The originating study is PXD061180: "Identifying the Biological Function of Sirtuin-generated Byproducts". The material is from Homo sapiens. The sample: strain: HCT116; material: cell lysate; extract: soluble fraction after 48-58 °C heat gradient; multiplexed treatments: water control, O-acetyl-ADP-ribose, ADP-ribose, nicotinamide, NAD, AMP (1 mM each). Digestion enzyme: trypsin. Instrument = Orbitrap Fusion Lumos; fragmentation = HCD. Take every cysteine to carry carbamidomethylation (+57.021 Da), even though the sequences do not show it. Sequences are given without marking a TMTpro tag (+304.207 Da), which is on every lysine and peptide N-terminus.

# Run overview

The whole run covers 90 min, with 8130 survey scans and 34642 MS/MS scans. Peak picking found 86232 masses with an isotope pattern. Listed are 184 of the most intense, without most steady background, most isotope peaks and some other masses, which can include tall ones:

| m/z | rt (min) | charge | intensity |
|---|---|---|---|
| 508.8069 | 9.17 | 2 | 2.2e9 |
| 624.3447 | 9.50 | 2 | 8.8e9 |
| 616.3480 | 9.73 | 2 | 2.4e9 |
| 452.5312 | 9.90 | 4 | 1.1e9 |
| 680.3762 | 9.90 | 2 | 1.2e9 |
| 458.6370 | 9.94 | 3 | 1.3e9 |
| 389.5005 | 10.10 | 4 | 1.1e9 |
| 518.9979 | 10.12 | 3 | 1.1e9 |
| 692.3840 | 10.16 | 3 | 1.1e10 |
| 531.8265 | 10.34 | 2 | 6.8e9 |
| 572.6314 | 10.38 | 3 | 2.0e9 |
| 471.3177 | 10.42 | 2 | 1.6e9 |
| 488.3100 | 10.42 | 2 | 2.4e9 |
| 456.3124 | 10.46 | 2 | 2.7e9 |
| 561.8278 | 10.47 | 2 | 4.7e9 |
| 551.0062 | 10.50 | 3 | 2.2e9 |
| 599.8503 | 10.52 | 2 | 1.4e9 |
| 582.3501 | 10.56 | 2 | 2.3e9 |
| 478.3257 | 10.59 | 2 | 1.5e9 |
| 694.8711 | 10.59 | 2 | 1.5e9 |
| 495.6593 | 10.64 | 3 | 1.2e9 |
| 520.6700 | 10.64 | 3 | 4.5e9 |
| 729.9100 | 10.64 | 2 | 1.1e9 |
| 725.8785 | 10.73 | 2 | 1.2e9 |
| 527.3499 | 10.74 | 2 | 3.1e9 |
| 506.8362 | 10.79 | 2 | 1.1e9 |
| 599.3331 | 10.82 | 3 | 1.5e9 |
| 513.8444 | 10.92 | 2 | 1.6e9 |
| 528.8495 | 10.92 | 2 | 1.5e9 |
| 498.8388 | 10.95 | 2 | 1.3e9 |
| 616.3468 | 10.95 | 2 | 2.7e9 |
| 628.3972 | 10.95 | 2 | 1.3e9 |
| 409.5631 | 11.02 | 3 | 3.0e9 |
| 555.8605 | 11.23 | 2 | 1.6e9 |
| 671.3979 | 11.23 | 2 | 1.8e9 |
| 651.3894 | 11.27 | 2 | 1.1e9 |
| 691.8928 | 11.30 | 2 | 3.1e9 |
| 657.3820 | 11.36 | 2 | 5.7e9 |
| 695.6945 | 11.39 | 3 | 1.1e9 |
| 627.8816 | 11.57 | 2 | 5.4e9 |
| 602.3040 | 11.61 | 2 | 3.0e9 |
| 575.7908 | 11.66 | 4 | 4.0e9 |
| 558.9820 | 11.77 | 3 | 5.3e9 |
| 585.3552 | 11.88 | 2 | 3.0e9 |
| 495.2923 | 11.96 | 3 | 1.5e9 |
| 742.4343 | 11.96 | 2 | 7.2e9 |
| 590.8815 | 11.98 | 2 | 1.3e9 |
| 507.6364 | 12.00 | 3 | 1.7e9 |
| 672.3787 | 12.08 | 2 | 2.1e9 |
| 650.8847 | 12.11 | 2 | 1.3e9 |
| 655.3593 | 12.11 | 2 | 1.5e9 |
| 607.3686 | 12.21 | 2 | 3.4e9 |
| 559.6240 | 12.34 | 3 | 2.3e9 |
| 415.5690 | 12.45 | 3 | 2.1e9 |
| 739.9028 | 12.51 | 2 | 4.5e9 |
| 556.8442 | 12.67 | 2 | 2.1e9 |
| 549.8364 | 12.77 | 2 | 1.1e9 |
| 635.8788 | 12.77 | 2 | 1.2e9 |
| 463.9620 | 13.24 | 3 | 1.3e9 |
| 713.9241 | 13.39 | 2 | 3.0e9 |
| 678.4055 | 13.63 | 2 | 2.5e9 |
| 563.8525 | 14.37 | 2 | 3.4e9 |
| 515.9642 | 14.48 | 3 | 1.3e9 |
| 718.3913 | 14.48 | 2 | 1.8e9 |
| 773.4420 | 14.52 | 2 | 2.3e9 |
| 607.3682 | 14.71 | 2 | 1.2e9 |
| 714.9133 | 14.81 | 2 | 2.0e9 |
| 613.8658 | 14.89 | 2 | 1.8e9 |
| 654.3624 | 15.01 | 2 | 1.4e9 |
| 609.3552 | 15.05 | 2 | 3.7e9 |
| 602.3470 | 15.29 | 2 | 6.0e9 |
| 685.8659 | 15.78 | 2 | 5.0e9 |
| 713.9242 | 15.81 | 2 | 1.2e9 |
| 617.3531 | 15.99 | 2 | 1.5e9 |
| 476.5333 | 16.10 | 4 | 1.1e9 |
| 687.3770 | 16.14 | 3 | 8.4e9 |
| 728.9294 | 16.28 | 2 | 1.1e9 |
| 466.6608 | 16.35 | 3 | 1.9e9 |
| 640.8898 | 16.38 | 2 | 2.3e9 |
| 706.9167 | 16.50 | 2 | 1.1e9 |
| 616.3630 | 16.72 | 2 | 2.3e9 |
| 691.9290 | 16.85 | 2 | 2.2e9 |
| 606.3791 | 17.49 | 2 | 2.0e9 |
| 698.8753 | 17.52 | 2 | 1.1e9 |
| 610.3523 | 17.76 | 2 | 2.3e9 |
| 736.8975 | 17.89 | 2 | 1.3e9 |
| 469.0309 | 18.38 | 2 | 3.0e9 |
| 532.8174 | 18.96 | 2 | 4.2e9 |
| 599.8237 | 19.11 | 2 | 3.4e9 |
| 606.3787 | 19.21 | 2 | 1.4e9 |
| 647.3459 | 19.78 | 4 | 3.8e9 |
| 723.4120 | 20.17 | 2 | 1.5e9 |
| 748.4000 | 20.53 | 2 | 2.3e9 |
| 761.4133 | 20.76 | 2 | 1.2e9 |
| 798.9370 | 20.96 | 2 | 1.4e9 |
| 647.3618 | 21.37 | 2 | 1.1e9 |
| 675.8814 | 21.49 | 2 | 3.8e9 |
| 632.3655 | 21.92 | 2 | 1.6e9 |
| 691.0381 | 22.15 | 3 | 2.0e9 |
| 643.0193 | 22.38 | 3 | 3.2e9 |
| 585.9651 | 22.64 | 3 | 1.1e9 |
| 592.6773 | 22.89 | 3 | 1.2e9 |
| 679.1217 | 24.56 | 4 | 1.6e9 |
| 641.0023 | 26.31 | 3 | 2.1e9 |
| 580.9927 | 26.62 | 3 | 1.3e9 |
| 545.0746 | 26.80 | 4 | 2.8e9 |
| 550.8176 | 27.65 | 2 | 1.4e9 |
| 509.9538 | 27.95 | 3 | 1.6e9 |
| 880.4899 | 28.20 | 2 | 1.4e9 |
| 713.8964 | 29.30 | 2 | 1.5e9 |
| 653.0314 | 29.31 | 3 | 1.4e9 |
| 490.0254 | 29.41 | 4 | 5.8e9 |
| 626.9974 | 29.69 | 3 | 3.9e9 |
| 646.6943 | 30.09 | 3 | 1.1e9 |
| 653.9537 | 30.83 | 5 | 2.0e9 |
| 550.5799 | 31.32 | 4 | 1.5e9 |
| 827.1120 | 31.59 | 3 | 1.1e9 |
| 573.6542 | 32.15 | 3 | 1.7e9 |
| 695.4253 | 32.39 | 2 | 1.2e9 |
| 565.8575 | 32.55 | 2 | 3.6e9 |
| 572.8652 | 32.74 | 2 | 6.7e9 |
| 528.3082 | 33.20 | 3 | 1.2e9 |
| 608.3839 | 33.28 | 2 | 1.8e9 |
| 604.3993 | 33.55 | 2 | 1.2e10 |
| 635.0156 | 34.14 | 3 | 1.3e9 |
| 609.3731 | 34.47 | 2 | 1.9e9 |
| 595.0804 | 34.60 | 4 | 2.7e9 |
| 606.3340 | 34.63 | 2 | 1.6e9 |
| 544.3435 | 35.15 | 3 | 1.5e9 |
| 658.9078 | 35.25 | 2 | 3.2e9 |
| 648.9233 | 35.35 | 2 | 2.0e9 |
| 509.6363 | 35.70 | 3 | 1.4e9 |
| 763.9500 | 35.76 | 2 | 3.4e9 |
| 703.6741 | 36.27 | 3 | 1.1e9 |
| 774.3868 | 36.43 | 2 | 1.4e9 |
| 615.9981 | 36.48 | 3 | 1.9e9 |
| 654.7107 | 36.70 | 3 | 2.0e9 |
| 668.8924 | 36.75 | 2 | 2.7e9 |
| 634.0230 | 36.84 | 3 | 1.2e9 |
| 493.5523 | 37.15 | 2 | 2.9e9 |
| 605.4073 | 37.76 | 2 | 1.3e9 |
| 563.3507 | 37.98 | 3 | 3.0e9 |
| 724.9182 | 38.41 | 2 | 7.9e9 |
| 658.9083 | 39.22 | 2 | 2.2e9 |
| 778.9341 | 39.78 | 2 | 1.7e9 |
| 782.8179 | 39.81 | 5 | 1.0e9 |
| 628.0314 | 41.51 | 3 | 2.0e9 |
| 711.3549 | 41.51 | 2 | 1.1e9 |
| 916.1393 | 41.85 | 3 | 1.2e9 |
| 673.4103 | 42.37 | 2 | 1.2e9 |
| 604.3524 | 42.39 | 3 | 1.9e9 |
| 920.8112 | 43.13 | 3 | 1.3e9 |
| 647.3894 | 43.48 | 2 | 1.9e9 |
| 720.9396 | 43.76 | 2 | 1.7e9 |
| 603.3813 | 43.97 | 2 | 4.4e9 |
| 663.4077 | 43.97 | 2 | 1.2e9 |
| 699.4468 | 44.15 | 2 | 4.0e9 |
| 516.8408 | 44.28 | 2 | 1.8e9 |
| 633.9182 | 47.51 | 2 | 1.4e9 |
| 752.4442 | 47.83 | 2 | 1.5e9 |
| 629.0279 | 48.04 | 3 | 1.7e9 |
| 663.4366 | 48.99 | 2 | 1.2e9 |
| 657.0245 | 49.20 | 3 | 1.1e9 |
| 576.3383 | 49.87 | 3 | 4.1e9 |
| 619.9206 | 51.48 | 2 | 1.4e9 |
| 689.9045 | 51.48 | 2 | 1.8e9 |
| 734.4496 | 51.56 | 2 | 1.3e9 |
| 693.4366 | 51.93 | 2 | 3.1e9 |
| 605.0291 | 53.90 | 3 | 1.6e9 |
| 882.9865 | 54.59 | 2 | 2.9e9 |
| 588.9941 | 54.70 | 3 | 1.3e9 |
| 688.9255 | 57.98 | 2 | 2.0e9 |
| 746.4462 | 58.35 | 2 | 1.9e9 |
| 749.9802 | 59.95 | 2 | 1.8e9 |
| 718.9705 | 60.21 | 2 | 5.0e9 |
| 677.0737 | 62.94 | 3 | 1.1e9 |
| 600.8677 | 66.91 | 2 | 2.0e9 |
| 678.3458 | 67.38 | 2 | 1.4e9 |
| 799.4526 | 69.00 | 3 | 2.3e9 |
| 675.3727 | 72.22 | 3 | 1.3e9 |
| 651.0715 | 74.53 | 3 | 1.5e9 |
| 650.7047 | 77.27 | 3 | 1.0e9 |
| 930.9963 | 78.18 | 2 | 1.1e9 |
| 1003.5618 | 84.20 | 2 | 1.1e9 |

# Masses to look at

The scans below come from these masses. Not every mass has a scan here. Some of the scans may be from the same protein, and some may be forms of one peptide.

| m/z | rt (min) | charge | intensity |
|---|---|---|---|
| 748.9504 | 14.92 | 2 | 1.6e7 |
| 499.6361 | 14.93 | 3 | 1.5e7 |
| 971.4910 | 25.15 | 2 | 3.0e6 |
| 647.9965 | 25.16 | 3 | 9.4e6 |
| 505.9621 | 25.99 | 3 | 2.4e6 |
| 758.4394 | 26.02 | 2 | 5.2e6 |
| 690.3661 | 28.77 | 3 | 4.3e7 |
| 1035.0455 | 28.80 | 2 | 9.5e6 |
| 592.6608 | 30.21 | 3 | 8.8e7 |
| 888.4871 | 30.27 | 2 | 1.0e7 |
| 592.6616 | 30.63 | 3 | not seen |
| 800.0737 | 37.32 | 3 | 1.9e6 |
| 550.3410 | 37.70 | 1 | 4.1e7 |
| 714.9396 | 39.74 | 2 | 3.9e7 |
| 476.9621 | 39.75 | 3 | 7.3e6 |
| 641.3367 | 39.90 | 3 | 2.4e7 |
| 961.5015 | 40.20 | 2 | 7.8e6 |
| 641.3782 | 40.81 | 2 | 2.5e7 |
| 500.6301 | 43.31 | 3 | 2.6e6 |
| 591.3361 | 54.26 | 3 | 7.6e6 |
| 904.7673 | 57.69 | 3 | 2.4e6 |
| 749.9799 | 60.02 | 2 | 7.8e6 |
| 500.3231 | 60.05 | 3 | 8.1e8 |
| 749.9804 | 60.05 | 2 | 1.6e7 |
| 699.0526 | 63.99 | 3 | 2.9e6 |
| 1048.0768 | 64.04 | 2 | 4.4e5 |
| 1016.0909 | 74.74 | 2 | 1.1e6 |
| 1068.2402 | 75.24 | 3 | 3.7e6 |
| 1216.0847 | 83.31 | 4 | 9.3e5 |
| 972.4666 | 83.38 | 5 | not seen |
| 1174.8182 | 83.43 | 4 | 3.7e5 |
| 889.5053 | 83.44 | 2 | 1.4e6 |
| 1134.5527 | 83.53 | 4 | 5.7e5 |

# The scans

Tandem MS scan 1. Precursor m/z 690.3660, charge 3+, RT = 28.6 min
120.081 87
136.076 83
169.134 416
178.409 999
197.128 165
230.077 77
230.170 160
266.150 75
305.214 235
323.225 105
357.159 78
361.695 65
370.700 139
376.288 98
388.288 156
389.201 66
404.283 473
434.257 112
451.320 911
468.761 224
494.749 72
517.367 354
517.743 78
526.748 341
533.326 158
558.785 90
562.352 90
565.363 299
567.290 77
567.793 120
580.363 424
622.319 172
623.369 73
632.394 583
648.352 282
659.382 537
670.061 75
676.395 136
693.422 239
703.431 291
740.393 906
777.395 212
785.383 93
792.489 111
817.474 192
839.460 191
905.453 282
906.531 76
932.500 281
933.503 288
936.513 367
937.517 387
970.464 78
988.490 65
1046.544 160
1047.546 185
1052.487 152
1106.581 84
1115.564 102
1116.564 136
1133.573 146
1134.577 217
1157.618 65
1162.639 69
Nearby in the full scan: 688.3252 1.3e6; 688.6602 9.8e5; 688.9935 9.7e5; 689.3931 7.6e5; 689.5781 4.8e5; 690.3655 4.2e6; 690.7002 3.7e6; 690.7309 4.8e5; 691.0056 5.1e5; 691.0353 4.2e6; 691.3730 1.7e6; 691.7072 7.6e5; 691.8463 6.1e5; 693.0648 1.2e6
Candidates, best first:
1. VLDANDNSPVCEK (confident, 99%)
Source protein: Protocadherin Fat 1 (FAT1, Q14517)
Ion assignments: internal-PV-CO (169.134), internal-PV (197.128), internal-ND (230.077), tag ion (305.214), internal-PVC (357.159), y3-H2O(2+) (361.695), y3(2+) (370.700), a1 (376.288), b1 (404.283), y1 (451.320), y5(2+) (468.761), b2 (517.367), y2-H2O (562.352), y2 (580.363), b3 (632.394), b4 (703.431), y3 (740.393), b5 (817.474), y4 (839.460), b6 (932.500), b6 M+1 (933.503), y5 (936.513), y5 M+1 (937.517), b7 (1046.544), b7 M+1 (1047.546), b8-H2O (1115.564), b8-H2O M+1 (1116.564), b8 (1133.573)
Probable co-eluting peptide: EVDEQM[Oxidation]LNVQNK/3 at m/z 691.04, with b2 (533.326), y2 (565.363), b3 (648.352), y3 (693.422), b4 (777.395), y4 (792.489), b5 (905.453), y5 (906.531), b6 (1052.487)

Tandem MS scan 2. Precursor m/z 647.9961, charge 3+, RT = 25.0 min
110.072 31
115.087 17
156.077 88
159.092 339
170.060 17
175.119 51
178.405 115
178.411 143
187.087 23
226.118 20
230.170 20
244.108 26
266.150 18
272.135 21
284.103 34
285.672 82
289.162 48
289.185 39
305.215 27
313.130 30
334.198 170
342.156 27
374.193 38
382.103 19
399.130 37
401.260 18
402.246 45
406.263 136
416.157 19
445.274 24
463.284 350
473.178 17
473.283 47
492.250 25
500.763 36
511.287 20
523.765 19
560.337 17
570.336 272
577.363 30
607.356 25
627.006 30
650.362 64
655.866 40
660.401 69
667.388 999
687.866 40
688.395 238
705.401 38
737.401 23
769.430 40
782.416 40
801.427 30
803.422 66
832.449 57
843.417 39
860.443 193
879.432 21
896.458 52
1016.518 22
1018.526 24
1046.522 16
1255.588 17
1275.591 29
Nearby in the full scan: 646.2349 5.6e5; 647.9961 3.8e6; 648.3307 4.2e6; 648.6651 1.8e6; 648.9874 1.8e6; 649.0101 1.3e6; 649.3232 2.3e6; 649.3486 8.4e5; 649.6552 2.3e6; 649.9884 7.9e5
Candidates, best first:
1. TGPQN[Deamidated]GWNDPPALNR (confident, 99%)
Source protein: Protein transport protein Sec31A (SEC31A, O94979)
Ion assignments: imm(W) (159.092), y1 (175.119), internal-PQ (226.118), internal-GW (244.108), internal-PPA (266.150), y2-NH3 (272.135), y5(2+) (285.672), y2 (289.162), tag ion (305.215), y6(2+) (334.198), y3 (402.246), b1 (406.263), internal-WND (416.157), b2-H2O (445.274), b2 (463.284), internal-N[Deamidated]GWN (473.178), y4 (473.283), b3 (560.337), y5 (570.336), y6-NH3 (650.362), a4 (660.401), y6 (667.388), b4 (688.395), y7 (782.416), b5 (803.422), a6 (832.449), b6-NH3 (843.417), b6 (860.443), y8-NH3 (879.432), y8 (896.458), a7 (1018.526), b7 (1046.522), b9 (1275.591)

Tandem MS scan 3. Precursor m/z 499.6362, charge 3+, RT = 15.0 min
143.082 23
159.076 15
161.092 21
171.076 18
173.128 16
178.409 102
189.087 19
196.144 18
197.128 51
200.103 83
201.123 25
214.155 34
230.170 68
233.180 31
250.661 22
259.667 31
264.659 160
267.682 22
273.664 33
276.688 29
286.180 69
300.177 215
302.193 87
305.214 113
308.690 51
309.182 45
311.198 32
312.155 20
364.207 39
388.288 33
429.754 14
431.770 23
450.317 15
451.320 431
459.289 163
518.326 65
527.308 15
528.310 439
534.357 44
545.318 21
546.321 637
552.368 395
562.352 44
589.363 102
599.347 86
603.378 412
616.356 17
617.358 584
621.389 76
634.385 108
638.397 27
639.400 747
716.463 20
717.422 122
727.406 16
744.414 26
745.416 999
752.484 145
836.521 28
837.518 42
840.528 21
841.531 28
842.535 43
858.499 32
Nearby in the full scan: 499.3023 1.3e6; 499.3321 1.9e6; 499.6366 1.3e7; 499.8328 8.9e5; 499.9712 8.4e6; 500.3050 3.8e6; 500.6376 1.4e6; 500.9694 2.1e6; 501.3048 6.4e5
Candidates, best first:
1. PGSAQISTK (confident, 99%)
Source protein: Protocadherin Fat 1 (FAT1, Q14517)
Ion assignments: internal-SA (159.076), internal-ST-CO (161.092), internal-ST-H2O (171.076), internal-IS-CO (173.128), internal-ST (189.087), internal-AQ (200.103), internal-IS (201.123), y2-H2O(2+) (267.682), y2(2+) (276.688), tag ion (305.214), y3-H2O(2+) (311.198), y5-H2O(2+) (431.770), y1 (451.320), b2 (459.289), a3 (518.326), b3-H2O (528.310), y2-H2O (534.357), b3 (546.321), y2 (552.368), a4 (589.363), b4-H2O (599.347), b4 (617.358), y3-H2O (621.389), y3 (639.400), a5 (717.422), b5-H2O (727.406), b5 (745.416), y4 (752.484), b6 (858.499)

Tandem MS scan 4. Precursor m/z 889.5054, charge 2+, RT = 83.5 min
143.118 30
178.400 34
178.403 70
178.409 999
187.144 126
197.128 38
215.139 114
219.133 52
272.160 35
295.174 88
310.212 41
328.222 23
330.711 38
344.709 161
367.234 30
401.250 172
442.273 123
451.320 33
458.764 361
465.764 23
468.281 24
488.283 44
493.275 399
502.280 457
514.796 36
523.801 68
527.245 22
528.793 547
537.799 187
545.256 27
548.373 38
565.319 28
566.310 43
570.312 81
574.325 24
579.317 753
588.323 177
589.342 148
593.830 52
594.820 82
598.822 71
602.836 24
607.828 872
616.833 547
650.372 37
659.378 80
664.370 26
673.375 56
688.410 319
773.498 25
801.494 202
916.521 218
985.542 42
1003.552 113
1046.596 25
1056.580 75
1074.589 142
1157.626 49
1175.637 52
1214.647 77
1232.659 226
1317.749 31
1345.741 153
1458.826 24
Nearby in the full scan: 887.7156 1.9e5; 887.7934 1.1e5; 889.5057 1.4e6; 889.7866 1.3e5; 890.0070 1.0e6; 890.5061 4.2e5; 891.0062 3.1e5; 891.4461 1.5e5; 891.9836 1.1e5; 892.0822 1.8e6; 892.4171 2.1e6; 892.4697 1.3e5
Candidates, best first:
1. HFVIDSATGIITLS (confident, 99%)
Source protein: Protocadherin Fat 1 (FAT1, Q14517)
Ion assignments: internal-IT-CO (187.144), internal-IT-H2O (197.128), internal-IT (215.139), y2 (219.133), internal-TGI (272.160), internal-IIT-H2O (310.212), internal-IIT (328.222), b1 (442.273), b7-H2O(2+) (528.793), b7(2+) (537.799), b8-H2O(2+) (579.317), b8(2+) (588.323), b2 (589.342), b9-H2O(2+) (607.828), b9(2+) (616.833), b10-H2O(2+) (664.370), b10(2+) (673.375), b3 (688.410), a4 (773.498), b4 (801.494), b5 (916.521), b6-H2O (985.542), b6 (1003.552), a7 (1046.596), b7-H2O (1056.580), b7 (1074.589), b8-H2O (1157.626), b8 (1175.637), b9-H2O (1214.647), b9 (1232.659), a10 (1317.749), b10 (1345.741), b11 (1458.826)

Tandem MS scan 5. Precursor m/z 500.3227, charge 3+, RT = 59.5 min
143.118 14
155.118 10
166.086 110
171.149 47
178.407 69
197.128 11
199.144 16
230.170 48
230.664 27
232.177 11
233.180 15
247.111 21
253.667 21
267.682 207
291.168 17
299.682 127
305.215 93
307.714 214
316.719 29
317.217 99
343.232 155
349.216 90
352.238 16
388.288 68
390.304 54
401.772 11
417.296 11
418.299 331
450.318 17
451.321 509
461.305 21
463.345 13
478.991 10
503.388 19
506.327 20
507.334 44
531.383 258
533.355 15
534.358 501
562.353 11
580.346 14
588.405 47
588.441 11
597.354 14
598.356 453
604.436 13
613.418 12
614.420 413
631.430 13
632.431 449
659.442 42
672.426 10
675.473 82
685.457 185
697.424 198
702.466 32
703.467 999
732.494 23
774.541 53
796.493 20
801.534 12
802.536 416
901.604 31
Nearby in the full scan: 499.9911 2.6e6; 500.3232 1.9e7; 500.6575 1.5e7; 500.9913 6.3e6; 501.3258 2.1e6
Candidates, best first:
1. LITAVVM[Oxidation]K (confident, 99%)
Source protein: Protein transport protein Sec31A (SEC31A, O94979)
Ion assignments: internal-VV-CO (171.149), internal-VV (199.144), internal-VM[Oxidation] (247.111), y2-CH4SO(2+) (267.682), y2-NH3(2+) (291.168), y2(2+) (299.682), tag ion (305.215), y3-CH4SO(2+) (317.217), y3(2+) (349.216), a1 (390.304), b1 (418.299), y1 (451.321), parent-CH4SO(3+) (478.991), a2 (503.388), b2 (531.383), y2-CH4SO (534.358), y2-H2O (580.346), y2 (598.356), a3 (604.436), b3-H2O (614.420), b3 (632.431), a4 (675.473), b4-H2O (685.457), y3 (697.424), b4 (703.467), y4-CH4SO (732.494), a5 (774.541), y4 (796.493), b5 (802.536), b6 (901.604)

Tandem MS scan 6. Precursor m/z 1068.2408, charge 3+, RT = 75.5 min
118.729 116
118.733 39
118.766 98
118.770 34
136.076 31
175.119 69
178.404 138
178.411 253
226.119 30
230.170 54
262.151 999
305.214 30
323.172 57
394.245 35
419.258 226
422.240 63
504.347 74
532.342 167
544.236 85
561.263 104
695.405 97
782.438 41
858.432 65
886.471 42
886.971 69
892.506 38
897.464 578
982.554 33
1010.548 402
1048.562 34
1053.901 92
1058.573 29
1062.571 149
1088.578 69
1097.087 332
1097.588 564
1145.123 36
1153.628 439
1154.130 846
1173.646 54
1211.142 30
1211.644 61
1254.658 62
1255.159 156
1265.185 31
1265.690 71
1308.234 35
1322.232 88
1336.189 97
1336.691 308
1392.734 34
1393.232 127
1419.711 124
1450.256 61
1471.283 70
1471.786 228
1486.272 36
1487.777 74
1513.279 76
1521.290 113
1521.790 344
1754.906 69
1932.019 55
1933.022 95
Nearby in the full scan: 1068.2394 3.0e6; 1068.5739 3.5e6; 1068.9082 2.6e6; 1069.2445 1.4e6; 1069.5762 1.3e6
Candidates, best first:
1. NIYSDIPPQVPVRPISYTPSIPSDSR (confident, 99%)
Source protein: Protocadherin Fat 1 (FAT1, Q14517)
Ion assignments: imm(Y) (136.076), y1 (175.119), internal-PQ (226.119), y2 (262.151), tag ion (305.214), internal-PPQ (323.172), b1 (419.258), internal-PPQV (422.240), a2 (504.347), b2 (532.342), y5-NH3 (544.236), y5 (561.263), b3 (695.405), b4 (782.438), y8 (858.432), y16(2+) (886.471), y16(2+) M+1 (886.971), b13(2+) (892.506), b5 (897.464), a6 (982.554), b6 (1010.548), y19(2+) (1048.562), parent-NH3(3+) (1062.571), y20-NH3(2+) (1088.578), y20(2+) (1097.087), y20(2+) M+1 (1097.588), y21-NH3(2+) (1145.123), y21(2+) (1153.628), y21(2+) M+1 (1154.130), y22(2+) (1211.142), y22(2+) M+1 (1211.644), y23(2+) (1254.658), y23(2+) M+1 (1255.159), b20(2+) (1265.185), b20(2+) M+1 (1265.690), y24(2+) (1336.189), y25(2+) (1392.734), y13 (1419.711), b24(2+) (1471.283), b24(2+) M+1 (1471.786), y16-NH3 (1754.906)

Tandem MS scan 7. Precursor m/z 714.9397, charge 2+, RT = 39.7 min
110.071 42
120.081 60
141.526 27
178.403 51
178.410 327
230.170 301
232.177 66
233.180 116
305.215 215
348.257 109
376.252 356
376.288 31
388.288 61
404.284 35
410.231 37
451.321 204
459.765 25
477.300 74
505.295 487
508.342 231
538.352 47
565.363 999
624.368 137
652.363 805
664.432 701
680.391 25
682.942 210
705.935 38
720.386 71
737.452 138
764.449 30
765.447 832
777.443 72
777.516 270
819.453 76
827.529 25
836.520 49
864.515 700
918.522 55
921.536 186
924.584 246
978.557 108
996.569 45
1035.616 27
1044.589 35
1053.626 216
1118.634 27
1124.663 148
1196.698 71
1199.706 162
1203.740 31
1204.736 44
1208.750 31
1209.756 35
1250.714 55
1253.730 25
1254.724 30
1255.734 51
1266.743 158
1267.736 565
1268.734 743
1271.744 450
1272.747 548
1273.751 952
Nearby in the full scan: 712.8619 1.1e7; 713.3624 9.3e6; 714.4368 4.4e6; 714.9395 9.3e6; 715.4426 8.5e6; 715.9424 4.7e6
Candidates, best first:
1. AEFIVGGK (confident, 99%)
Source protein: Isoform 3 of Casein kinase I isoform alpha (CSNK1A1, P48729-3) (or a close relative)
Ion assignments: imm(F) (120.081), tag ion (305.215), a1 (348.257), b1 (376.252), y1 (451.321), a2 (477.300), b2 (505.295), y2 (508.342), y3 (565.363), a3 (624.368), b3 (652.363), y4 (664.432), parent-H2O(2+) (705.935), a4 (737.452), b4 (765.447), y5 (777.516), a5 (836.520), b5 (864.515), b6 (921.536), y6 (924.584), b7 (978.557), y7-H2O (1035.616), y7 (1053.626)

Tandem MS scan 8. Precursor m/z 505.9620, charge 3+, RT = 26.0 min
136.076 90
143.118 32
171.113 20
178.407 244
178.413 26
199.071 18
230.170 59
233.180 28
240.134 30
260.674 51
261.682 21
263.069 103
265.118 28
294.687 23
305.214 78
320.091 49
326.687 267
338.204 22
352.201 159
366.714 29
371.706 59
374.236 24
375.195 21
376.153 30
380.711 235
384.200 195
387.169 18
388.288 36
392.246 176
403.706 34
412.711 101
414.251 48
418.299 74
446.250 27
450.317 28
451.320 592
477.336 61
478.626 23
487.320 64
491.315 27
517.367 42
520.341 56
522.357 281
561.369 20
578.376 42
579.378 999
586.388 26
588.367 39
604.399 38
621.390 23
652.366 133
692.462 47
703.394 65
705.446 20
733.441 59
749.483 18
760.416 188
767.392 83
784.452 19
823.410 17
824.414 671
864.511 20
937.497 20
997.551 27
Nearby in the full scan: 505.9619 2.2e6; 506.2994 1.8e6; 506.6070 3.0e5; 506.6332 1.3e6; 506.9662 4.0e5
Candidates, best first:
1. SLM[Oxidation]DGLGAK (confident, 99%)
Source protein: Protocadherin Fat 1 (FAT1, Q14517)
Ion assignments: internal-GL-CO (143.118), internal-GL (171.113), y2(2+) (261.682), internal-M[Oxidation]D (263.069), tag ion (305.214), internal-M[Oxidation]DG (320.091), internal-LM[Oxidation]D (376.153), b1 (392.246), y1 (451.320), a2 (477.336), b2-H2O (487.320), y2 (522.357), y3-H2O (561.369), y3 (579.378), b3-CH4SO (588.367), b3 (652.366), y4 (692.462), b4-CH4SO (703.394), y5 (749.483), b5-CH4SO (760.416), b4 (767.392), b5 (824.414), y6 (864.511), b6 (937.497)

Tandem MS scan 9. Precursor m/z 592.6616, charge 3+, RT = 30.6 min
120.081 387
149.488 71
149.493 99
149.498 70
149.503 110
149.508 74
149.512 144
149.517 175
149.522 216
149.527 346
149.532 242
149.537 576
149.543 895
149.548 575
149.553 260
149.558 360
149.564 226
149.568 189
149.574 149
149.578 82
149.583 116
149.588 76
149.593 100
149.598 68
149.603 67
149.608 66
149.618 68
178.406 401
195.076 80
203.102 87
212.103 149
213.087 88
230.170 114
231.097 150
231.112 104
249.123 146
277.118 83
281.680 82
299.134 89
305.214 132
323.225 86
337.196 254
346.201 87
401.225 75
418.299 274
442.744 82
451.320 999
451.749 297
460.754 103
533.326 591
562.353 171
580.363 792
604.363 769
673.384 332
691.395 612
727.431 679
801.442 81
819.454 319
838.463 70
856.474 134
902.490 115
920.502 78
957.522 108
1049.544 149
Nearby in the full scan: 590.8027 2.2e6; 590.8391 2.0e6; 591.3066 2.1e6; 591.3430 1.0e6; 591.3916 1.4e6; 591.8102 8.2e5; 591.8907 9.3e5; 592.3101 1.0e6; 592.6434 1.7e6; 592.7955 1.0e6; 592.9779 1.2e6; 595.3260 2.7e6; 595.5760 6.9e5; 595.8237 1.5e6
Candidates, best first:
1. IDASQTEFEK (confident, 99%)
Source protein: Protein transport protein Sec31A (SEC31A, O94979)
Ion assignments: imm(F) (120.081), internal-TE-CO (203.102), internal-TE-H2O (213.087), internal-TE (231.097), internal-EF-CO (249.123), internal-EF (277.118), y2-H2O(2+) (281.680), tag ion (305.214), b1 (418.299), y1 (451.320), b2 (533.326), y2-H2O (562.353), y2 (580.363), b3 (604.363), b4-H2O (673.384), b4 (691.395), y3 (727.431), b5-H2O (801.442), b5 (819.454), y4-H2O (838.463), y4 (856.474), b6-H2O (902.490), b6 (920.502), y5 (957.522), b7 (1049.544)

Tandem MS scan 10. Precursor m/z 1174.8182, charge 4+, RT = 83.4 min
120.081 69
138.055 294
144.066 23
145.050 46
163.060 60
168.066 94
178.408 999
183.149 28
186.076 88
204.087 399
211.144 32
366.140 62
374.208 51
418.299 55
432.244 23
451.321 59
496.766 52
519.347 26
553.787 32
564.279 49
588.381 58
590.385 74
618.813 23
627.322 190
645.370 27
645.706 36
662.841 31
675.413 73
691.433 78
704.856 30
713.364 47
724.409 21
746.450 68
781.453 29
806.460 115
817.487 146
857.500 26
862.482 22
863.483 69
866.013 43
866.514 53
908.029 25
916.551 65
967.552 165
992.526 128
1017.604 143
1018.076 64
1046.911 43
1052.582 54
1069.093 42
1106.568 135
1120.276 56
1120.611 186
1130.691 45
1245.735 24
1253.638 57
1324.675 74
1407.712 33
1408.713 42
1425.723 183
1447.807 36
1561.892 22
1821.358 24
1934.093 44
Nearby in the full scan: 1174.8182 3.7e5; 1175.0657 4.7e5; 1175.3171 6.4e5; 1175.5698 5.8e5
Candidates, best first:
1. ITATDGENFATPLYIN[Glycan:HexNAc2Hex7]ITVAASHK (probable, 90%)
Source protein: Protocadherin Fat 1 (FAT1, Q14517)
Ion assignments: imm(F) (120.081), ox HexNAc fragment (138.055), ox HexNAc fragment (144.066), ox HexNAc-2H2O (168.066), internal-PL-CO (183.149), ox HexNAc-H2O (186.076), ox HexNAc (204.087), internal-PL (211.144), ox HexHexNAc (366.140), internal-PLY (374.208), b1 (418.299), y1 (451.321), b2 (519.347), y2 (588.381), b3 (590.385), y3 (675.413), b4 (691.433), y4 (746.450), b5 (806.460), y5 (817.487), y13-NH3(2+) (857.500), b6 (863.483), y13(2+) (866.013), y13(2+) M+1 (866.514), y14-NH3(2+) (908.029), y6 (916.551), b7 (992.526), y7 (1017.604), Y0(3+) (1052.582), b8 (1106.568), Y1(3+) (1120.276), Y1(3+) M+1 (1120.611), y8 (1130.691), b9 (1253.638), b10 (1324.675), b11-H2O (1407.712), b11-H2O M+1 (1408.713), b11 (1425.723)

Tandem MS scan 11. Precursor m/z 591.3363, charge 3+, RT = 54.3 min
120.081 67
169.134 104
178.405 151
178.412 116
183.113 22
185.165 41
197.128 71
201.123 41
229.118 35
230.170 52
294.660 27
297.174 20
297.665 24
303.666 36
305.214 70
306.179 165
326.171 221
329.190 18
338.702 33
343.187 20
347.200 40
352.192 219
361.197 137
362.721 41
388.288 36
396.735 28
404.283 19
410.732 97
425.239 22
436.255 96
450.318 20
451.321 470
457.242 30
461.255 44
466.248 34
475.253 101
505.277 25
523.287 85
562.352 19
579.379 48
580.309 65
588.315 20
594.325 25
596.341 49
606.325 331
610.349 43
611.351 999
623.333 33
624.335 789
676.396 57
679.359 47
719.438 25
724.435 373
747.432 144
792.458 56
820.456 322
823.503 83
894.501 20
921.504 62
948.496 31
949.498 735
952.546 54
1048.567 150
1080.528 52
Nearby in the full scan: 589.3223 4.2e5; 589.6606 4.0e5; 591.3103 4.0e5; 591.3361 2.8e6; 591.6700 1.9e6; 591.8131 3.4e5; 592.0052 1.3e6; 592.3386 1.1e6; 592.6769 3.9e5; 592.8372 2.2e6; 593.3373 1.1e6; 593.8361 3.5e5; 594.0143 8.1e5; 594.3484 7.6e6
Candidates, best first:
1. MSTPVEVLCK (confident, 99%)
Source protein: Isoform 3 of Casein kinase I isoform alpha (CSNK1A1, P48729-3) (or a close relative)
Ion assignments: internal-PV-CO (169.134), internal-PV (197.128), internal-VE-CO (201.123), internal-VE (229.118), y2-NH3(2+) (297.665), tag ion (305.214), y2(2+) (306.179), internal-PVE (326.171), y3(2+) (362.721), internal-PVEV (425.239), b1 (436.255), y1 (451.321), b2-H2O (505.277), b2 (523.287), y2-NH3 (594.325), a3 (596.341), b3-H2O (606.325), y2 (611.351), b3 (624.335), y3 (724.435), a5 (792.458), b5 (820.456), y4 (823.503), a6 (921.504), b6 (949.498), y5 (952.546), b7 (1048.567)

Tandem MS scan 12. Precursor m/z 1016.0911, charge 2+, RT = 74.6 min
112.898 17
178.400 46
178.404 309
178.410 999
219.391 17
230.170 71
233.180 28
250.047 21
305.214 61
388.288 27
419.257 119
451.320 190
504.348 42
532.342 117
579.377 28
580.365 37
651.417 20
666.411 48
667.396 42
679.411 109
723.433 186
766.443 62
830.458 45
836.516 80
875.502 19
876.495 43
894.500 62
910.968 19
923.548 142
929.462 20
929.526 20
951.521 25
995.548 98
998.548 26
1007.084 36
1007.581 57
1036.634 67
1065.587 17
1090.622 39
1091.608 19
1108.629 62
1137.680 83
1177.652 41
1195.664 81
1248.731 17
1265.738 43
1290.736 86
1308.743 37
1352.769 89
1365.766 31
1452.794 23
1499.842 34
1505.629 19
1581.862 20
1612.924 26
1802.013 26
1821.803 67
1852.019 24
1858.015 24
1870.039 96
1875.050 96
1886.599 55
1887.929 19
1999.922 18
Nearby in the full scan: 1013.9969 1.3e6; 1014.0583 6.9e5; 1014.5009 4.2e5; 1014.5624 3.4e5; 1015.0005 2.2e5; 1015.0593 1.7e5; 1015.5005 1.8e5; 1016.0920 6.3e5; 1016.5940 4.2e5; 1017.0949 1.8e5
Candidates, best first:
1. NLFSQTLSLGSQK (confident, 99%)
Source protein: NAD-dependent protein deacetylase sirtuin-2 (SIRT2, Q8IXJ6)
Ion assignments: tag ion (305.214), b1 (419.257), y1 (451.320), a2 (504.348), b2 (532.342), y2 (579.377), a3 (651.417), y3 (666.411), b3 (679.411), y4 (723.433), b4 (766.443), y5 (836.516), b5-H2O (876.495), b5 (894.500), y6 (923.548), b6 (995.548), parent-H2O(2+) (1007.084), parent-NH3(2+) (1007.581), y7 (1036.634), b7-H2O (1090.622), b7-NH3 (1091.608), b7 (1108.629), y8 (1137.680), b8-H2O (1177.652), b8 (1195.664), y9 (1265.738), b9-H2O (1290.736), b9 (1308.743), y10 (1352.769), b10 (1365.766), b11 (1452.794), y11 (1499.842), y12 (1612.924)

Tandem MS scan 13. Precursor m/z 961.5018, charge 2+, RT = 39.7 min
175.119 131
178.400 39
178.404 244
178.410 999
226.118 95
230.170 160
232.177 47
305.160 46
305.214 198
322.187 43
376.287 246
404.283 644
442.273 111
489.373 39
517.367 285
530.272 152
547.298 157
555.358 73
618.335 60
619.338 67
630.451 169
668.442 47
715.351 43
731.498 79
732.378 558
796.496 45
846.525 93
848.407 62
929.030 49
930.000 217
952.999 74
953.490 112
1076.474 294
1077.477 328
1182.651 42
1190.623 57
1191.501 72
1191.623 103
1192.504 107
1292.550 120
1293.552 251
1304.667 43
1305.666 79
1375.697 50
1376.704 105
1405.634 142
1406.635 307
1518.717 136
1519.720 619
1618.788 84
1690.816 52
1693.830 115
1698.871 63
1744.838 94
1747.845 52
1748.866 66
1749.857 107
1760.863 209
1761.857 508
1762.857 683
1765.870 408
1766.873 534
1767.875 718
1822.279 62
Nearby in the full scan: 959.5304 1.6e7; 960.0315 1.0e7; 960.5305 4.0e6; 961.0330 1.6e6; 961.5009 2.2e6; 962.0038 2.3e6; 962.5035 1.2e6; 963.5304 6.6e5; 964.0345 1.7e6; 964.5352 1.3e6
Candidates, best first:
1. VILTDDNDNAPQFR (confident, 99%)
Source protein: Protocadherin Fat 1 (FAT1, Q14517)
Ion assignments: y1 (175.119), y2-NH3 (305.160), tag ion (305.214), y2 (322.187), a1 (376.287), b1 (404.283), a2 (489.373), b2 (517.367), y4-NH3 (530.272), y4 (547.298), y5 (618.335), b3 (630.451), y6-NH3 (715.351), b4 (731.498), y6 (732.378), b5 (846.525), y9 (1076.474), y9 M+1 (1077.477), b8 (1190.623), y10 (1191.501), y11 (1292.550), b9 (1304.667), b10 (1375.697), y12 (1405.634), y13 (1518.717)

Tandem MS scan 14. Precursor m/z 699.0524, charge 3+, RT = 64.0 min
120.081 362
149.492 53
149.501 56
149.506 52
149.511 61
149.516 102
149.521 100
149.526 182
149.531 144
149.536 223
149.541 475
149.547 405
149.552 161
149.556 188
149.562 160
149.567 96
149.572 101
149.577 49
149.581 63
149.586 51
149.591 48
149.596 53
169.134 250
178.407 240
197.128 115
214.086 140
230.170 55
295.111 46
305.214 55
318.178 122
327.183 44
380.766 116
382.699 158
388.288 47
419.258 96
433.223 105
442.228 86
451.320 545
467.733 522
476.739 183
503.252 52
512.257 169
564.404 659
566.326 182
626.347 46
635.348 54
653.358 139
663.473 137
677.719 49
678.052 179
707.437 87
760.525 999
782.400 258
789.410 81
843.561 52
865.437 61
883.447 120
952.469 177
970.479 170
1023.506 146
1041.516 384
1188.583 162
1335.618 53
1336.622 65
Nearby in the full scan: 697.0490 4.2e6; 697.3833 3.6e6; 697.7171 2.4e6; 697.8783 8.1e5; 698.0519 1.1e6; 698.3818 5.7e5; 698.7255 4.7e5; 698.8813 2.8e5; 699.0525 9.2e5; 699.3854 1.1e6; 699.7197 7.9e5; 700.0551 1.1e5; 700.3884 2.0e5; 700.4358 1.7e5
Candidates, best first:
1. NFSETSAFM[Oxidation]PVLK (confident, 99%)
Source protein: Protein transport protein Sec31A (SEC31A, O94979)
Ion assignments: imm(F) (120.081), internal-PV-CO (169.134), internal-PV (197.128), internal-FM[Oxidation] (295.111), tag ion (305.214), y4(2+) (380.766), b1 (419.258), y1 (451.320), y2 (564.404), b2 (566.326), b3-H2O (635.348), b3 (653.358), y3 (663.473), parent-CH4SO(3+) (677.719), y4 (760.525), b4 (782.400), y5-CH4SO (843.561), b5-H2O (865.437), b5 (883.447), b6-H2O (952.469), b6 (970.479), b7-H2O (1023.506), b7 (1041.516), b8 (1188.583), b9 (1335.618), b9 M+1 (1336.622)

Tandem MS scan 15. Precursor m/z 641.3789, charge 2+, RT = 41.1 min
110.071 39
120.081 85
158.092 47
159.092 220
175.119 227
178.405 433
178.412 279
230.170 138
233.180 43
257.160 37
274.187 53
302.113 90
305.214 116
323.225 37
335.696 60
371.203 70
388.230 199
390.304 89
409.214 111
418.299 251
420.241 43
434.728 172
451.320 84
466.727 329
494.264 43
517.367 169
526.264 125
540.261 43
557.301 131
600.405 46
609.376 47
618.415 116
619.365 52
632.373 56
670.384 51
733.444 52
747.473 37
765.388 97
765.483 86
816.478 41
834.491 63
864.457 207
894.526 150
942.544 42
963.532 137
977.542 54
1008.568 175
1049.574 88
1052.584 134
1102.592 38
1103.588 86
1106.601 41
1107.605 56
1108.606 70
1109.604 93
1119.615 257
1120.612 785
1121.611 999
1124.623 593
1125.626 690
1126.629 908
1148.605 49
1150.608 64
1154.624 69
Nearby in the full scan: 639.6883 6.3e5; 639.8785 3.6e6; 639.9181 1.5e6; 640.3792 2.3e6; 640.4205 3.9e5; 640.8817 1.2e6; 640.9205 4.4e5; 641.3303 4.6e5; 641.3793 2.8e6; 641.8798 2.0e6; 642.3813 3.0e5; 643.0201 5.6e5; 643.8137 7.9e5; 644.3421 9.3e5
Candidates, best first:
1. LVTFENVR (confident, 99%)
Source protein: Protein transport protein Sec31A (SEC31A, O94979)
Ion assignments: imm(F) (120.081), y1-NH3 (158.092), y1 (175.119), y2-NH3 (257.160), y2 (274.187), tag ion (305.214), y3-NH3 (371.203), y3 (388.230), a1 (390.304), b1 (418.299), b2 (517.367), b3-H2O (600.405), b3 (618.415), parent-H2O(2+) (632.373), b4-H2O (747.473), y6 (765.388), b4 (765.483), y7 (864.457), b5 (894.526), b6 (1008.568)

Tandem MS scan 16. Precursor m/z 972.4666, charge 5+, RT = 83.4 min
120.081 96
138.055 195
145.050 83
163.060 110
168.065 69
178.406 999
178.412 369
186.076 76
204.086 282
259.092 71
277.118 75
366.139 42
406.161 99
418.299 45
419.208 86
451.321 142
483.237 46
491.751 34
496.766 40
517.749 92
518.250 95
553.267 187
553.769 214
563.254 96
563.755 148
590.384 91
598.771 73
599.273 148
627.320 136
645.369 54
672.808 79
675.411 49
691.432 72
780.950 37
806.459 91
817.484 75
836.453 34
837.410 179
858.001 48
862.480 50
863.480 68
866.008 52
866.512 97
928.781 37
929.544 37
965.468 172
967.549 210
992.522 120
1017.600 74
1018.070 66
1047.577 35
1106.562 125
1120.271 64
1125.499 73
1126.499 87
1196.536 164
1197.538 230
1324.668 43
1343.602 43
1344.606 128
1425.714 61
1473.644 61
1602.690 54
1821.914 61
Candidates, best first: no reliable match

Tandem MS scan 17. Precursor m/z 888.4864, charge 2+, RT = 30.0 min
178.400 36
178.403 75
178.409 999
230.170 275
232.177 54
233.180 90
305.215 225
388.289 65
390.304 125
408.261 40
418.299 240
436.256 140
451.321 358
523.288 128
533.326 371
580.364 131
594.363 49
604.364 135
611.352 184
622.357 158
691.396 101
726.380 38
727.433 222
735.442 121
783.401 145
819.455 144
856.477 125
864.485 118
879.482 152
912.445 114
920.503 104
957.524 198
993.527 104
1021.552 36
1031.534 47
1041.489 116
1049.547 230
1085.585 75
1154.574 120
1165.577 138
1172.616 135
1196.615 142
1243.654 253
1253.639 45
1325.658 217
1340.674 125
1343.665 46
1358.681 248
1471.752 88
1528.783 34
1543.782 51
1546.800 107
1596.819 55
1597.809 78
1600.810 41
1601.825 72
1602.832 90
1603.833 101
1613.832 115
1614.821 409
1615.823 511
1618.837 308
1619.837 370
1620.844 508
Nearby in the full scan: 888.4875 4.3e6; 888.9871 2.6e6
Same neutral mass as scan 9, at another charge. Shared peaks include scan 9's b5, b6, b7, y1, y2, y3, y4 and y5.
Candidates, best first:
1. IDASQTEFEK (confident, 99%)
Source protein: Protein transport protein Sec31A (SEC31A, O94979)
Ion assignments: tag ion (305.215), a1 (390.304), b1 (418.299), y1 (451.321), b2 (533.326), y2 (580.364), b3 (604.364), b4 (691.396), y3 (727.433), b5 (819.455), y4 (856.477), parent-H2O(2+) (879.482), b6 (920.503), y5 (957.524), a7 (1021.552), b7-H2O (1031.534), b7 (1049.547), y6 (1085.585), y7 (1172.616), b8 (1196.615), y8 (1243.654), b9 (1325.658), y9-H2O (1340.674), y9 (1358.681)

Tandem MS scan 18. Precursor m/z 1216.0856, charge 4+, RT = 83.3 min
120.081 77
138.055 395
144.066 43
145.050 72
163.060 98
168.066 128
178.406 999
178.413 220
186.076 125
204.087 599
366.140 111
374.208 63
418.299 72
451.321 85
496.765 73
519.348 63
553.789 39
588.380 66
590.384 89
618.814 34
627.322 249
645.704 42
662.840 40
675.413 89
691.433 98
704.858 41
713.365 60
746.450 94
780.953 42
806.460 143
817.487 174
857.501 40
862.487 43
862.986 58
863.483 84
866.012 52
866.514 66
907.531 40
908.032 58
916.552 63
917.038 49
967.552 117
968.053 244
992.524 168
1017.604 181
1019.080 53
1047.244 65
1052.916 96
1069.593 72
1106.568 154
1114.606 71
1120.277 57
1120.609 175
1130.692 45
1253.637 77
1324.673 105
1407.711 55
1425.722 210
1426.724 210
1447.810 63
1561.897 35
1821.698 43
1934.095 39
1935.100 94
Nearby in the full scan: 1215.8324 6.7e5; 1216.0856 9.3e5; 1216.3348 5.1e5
Candidates, best first: unknown

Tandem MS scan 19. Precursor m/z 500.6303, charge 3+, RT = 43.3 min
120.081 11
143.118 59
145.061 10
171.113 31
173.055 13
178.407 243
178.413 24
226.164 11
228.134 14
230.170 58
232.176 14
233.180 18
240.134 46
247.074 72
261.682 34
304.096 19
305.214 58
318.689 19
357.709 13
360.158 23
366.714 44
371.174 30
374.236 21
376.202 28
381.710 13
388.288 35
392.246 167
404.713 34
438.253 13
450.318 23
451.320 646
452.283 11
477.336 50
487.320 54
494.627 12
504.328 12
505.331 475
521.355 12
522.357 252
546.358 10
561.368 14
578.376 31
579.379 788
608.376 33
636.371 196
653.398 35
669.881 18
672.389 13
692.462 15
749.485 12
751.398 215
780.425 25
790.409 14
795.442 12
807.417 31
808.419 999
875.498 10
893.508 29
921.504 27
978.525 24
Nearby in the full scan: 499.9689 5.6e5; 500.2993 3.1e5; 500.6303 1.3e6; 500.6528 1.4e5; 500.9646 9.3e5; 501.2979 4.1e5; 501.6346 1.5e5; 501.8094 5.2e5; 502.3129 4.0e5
Relative to scan 8, the neutral mass is about 16.00 Da lighter. The peaks in common include that scan's b1, y1, y2, y2(2+), y3, y4 and y5. Shifted by that mass: scan 8's b3 to 636.371, b4 to 751.398, b5 to 808.419, b6 to 921.504.
Candidates, best first:
1. SLMDGLGAK (confident, 99%)
Source protein: Protocadherin Fat 1 (FAT1, Q14517)
Ion assignments: internal-GL-CO (143.118), internal-DG-CO (145.061), internal-GL (171.113), internal-DG (173.055), y1(2+) (226.164), internal-GLG (228.134), internal-MD (247.074), y2(2+) (261.682), internal-MDG (304.096), tag ion (305.214), internal-LMD (360.158), b1 (392.246), y1 (451.320), a2 (477.336), b2-H2O (487.320), parent-H2O(3+) (494.627), b2 (505.331), y2 (522.357), y3-H2O (561.368), y3 (579.379), a3 (608.376), b3 (636.371), y4 (692.462), y5 (749.485), b4 (751.398), a5 (780.425), b5-H2O (790.409), b5 (808.419), a6 (893.508), b6 (921.504), b7 (978.525)

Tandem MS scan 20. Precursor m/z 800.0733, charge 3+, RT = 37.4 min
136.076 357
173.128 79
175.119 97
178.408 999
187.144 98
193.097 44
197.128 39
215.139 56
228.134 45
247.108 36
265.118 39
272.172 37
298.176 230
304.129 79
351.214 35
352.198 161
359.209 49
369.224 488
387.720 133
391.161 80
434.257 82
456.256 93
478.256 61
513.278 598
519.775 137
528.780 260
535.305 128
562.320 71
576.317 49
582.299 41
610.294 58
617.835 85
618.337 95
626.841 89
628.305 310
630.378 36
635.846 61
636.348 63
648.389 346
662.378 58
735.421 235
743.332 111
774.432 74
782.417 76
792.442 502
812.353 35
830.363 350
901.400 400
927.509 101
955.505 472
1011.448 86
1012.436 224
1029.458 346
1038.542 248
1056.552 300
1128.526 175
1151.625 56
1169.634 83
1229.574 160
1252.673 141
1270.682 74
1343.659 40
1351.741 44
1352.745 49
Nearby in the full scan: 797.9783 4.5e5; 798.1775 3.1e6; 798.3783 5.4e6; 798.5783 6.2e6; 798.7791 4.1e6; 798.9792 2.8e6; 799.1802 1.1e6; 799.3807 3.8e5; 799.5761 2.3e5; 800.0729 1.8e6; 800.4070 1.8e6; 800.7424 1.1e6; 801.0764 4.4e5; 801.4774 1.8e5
Candidates, best first:
1. ETISGYTLTVQASDN[Deamidated]GSPPR (confident, 99%)
Source protein: Protocadherin Fat 1 (FAT1, Q14517)
Ion assignments: imm(Y) (136.076), y1 (175.119), internal-TI-CO (187.144), internal-TI-H2O (197.128), internal-TI (215.139), internal-VQ (228.134), internal-YT-H2O (247.108), internal-YT (265.118), y2 (272.172), y3-H2O (351.214), y3-NH3 (352.198), y3 (369.224), b1 (434.257), y4 (456.256), y5 (513.278), b2 (535.305), y6-H2O (610.294), y6 (628.305), b3-H2O (630.378), b3 (648.389), b4 (735.421), y7 (743.332), b5-H2O (774.432), b5 (792.442), y8-H2O (812.353), y8 (830.363), y9 (901.400), a6 (927.509), b6 (955.505), y10-H2O (1011.448), y10-NH3 (1012.436), y10 (1029.458), b7-H2O (1038.542), b7 (1056.552), y11 (1128.526), b8-H2O (1151.625), b8 (1169.634), y12 (1229.574), b9-H2O (1252.673), b9 (1270.682), b10-H2O (1351.741), b10-H2O M+1 (1352.745)

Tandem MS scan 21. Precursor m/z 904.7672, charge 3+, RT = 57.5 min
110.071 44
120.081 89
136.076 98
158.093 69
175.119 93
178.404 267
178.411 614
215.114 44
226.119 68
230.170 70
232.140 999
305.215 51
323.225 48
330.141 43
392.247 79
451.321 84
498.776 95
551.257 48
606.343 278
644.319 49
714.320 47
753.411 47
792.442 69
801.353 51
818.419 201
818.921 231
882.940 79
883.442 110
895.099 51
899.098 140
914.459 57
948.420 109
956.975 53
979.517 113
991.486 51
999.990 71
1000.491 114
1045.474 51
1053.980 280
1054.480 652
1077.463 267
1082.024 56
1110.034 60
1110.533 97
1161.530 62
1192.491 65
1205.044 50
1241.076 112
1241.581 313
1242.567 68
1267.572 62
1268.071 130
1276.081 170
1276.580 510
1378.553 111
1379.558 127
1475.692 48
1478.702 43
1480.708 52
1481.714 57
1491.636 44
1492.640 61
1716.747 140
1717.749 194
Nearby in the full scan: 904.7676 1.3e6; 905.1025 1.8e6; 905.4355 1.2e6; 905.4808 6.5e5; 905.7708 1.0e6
Candidates, best first:
1. SVDFSRPQLGEDEFSYGFDGR (confident, 99%)
Source protein: Heterogeneous nuclear ribonucleoprotein U-like protein 2 (HNRNPUL2, Q1KMD3)
Ion assignments: imm(F) (120.081), imm(Y) (136.076), y1-NH3 (158.093), y1 (175.119), y2-NH3 (215.114), internal-PQ (226.119), y2 (232.140), tag ion (305.215), y3-NH3 (330.141), b1 (392.247), b6(2+) (498.776), y5 (551.257), b3 (606.343), y6 (714.320), b4 (753.411), y7 (801.353), b12(2+) (818.419), b12(2+) M+1 (818.921), b13(2+) (882.940), b13(2+) M+1 (883.442), parent-NH3(3+) (899.098), y8 (948.420), b6-NH3 (979.517), b15-NH3(2+) (991.486), b15(2+) (999.990), b15(2+) M+1 (1000.491), y18-NH3(2+) (1045.474), y18(2+) (1053.980), y18(2+) M+1 (1054.480), y9 (1077.463), b17(2+) (1110.034), b17(2+) M+1 (1110.533), y10 (1192.491), b19(2+) (1241.076), b19(2+) M+1 (1241.581), y12 (1378.553), y12 M+1 (1379.558), y13 (1491.636), y13 M+1 (1492.640), y15 (1716.747), y15 M+1 (1717.749)

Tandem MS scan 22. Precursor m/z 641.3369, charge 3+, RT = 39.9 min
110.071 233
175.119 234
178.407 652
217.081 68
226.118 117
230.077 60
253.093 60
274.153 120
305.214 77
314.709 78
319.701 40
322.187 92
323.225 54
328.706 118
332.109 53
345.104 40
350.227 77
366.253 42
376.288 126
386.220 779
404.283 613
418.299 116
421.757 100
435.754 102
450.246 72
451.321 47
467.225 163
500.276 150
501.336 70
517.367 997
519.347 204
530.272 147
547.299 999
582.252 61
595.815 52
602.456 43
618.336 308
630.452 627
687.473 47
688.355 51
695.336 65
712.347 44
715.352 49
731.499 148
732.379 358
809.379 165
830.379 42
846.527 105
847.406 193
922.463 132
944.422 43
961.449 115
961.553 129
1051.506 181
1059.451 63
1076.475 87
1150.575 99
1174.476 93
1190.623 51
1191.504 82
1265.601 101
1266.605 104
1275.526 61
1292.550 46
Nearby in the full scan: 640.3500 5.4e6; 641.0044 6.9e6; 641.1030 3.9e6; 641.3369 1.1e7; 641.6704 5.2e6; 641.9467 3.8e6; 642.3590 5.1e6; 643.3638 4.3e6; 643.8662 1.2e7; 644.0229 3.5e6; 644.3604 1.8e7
Same neutral mass as scan 13, at another charge and at about the same time. Recurring here: scan 13's y1, y2, y4, y5, y6, y9, y10 and y11.
Candidates, best first:
1. VILTDDNDNAPQFR (confident, 99%)
Source protein: Protocadherin Fat 1 (FAT1, Q14517)
Ion assignments: y1 (175.119), internal-TD (217.081), internal-PQ (226.118), internal-DN (230.077), y4(2+) (274.153), tag ion (305.214), y2 (322.187), internal-TDD (332.109), internal-DDN (345.104), a1 (376.288), b1 (404.283), y3 (450.246), b2 (517.367), y4-NH3 (530.272), y4 (547.299), a3 (602.456), y5 (618.336), b3 (630.452), y6-NH3 (715.352), b4 (731.499), y6 (732.379), y7-NH3 (830.379), b5 (846.527), y7 (847.406), y8-NH3 (944.422), y8 (961.449), b6 (961.553), y9-NH3 (1059.451), y9 (1076.475), y10-NH3 (1174.476), b8 (1190.623), y10 (1191.504), y11-NH3 (1275.526), y11 (1292.550)

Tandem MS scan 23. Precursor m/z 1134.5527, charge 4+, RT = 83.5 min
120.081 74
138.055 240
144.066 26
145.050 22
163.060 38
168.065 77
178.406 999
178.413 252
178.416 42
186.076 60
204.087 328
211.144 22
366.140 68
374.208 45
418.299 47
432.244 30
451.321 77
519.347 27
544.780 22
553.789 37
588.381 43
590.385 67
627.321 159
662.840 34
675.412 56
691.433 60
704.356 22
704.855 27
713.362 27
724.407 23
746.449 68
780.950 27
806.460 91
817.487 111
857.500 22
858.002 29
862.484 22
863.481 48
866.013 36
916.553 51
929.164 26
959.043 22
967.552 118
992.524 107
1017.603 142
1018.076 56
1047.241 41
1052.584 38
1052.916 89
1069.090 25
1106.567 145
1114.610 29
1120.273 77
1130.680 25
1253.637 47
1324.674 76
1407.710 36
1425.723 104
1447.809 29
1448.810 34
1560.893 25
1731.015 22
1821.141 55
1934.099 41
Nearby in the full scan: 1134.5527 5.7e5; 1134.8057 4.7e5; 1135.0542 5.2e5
Candidates, best first:
1. ITATDGENFATPLYIN[Glycan:HexNAc2Hex6]ITVAASHK as its M+1 isotope (probable, 90%)
Source protein: Protocadherin Fat 1 (FAT1, Q14517)
Ion assignments: imm(F) (120.081), ox HexNAc fragment (138.055), ox HexNAc fragment (144.066), ox HexNAc-2H2O (168.065), ox HexNAc-H2O (186.076), ox HexNAc (204.087), internal-PL (211.144), ox HexHexNAc (366.140), internal-PLY (374.208), b1 (418.299), y1 (451.321), b2 (519.347), y2 (588.381), b3 (590.385), y3 (675.412), b4 (691.433), y4 (746.449), b5 (806.460), y5 (817.487), y13-NH3(2+) (857.500), y13-NH3(2+) M+1 (858.002), b6 (863.481), y13(2+) (866.013), y6 (916.553), b7 (992.524), y7 (1017.603), Y0(3+) (1052.584), Y0(3+) M+1 (1052.916), b8 (1106.567), Y1(3+) (1120.273), y8 (1130.680), b9 (1253.637), b10 (1324.674), b11-H2O (1407.710), b11 (1425.723), y13 (1731.015)

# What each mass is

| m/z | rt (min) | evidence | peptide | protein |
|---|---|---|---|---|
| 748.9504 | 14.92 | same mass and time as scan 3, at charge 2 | PGSAQISTK | FAT1 |
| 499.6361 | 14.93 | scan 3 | PGSAQISTK | FAT1 |
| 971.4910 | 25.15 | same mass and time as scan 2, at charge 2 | TGPQN[Deamidated]GWNDPPALNR | SEC31A |
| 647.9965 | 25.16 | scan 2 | TGPQN[Deamidated]GWNDPPALNR | SEC31A |
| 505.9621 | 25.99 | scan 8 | SLM[Oxidation]DGLGAK | FAT1 |
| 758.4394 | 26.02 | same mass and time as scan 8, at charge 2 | SLM[Oxidation]DGLGAK | FAT1 |
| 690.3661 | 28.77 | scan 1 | VLDANDNSPVCEK | FAT1 |
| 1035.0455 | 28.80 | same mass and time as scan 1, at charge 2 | VLDANDNSPVCEK | FAT1 |
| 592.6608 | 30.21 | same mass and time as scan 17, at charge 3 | IDASQTEFEK | SEC31A |
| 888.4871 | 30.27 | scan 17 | IDASQTEFEK | SEC31A |
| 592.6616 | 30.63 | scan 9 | IDASQTEFEK | SEC31A |
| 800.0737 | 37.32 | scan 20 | ETISGYTLTVQASDN[Deamidated]GSPPR | FAT1 |
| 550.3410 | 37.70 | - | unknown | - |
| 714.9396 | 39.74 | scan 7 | AEFIVGGK | CSNK1A1 (or a close relative) |
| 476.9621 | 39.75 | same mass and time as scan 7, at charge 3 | AEFIVGGK | CSNK1A1 (or a close relative) |
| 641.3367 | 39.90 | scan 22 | VILTDDNDNAPQFR | FAT1 |
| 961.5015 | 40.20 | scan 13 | VILTDDNDNAPQFR | FAT1 |
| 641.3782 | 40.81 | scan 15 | LVTFENVR | SEC31A |
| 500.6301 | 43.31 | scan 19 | SLMDGLGAK | FAT1 |
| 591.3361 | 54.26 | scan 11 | MSTPVEVLCK | CSNK1A1 (or a close relative) |
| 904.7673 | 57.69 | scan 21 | SVDFSRPQLGEDEFSYGFDGR | HNRNPUL2 |
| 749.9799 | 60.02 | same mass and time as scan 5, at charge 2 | LITAVVM[Oxidation]K | SEC31A |
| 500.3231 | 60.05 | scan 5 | LITAVVM[Oxidation]K | SEC31A |
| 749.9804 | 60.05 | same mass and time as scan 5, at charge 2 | LITAVVM[Oxidation]K | SEC31A |
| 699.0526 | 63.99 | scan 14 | NFSETSAFM[Oxidation]PVLK | SEC31A |
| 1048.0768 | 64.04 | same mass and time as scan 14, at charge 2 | NFSETSAFM[Oxidation]PVLK | SEC31A |
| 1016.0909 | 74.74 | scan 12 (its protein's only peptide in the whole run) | NLFSQTLSLGSQK | SIRT2 (rests on one peptide) |
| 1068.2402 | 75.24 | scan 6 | NIYSDIPPQVPVRPISYTPSIPSDSR | FAT1 |
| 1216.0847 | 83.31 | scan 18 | unknown | - |
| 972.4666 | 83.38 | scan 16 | unknown | - |
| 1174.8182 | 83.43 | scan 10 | ITATDGENFATPLYIN[Glycan:HexNAc2Hex7]ITVAASHK | FAT1 |
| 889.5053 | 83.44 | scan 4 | HFVIDSATGIITLS | FAT1 |
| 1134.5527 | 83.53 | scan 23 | ITATDGENFATPLYIN[Glycan:HexNAc2Hex6]ITVAASHK as its M+1 isotope | FAT1 |

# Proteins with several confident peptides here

- Scans 1, 3, 4, 6, 8, 10, 13, 19, 20, 22 and 23: 8 peptides of Protocadherin Fat 1 (FAT1, Q14517). These scans cover residues 629-637, 645-668, 2437-2450, 2584-2597, 3013-3025, 3401-3420, 3701-3709 and 4240-4265 of its 4588 residues.
- Scans 2, 5, 9, 14, 15 and 17: 5 peptides of Protein transport protein Sec31A (SEC31A, O94979). These scans cover residues 404-411, 462-471, 628-635, 989-1003 and 1197-1209 of its 1220 residues.
- Scans 7 and 11: 2 peptides of Isoform 3 of Casein kinase I isoform alpha (CSNK1A1, P48729-3). These scans cover residues 9-16 and 241-250 of its 325 residues. Each could also come from a close relative.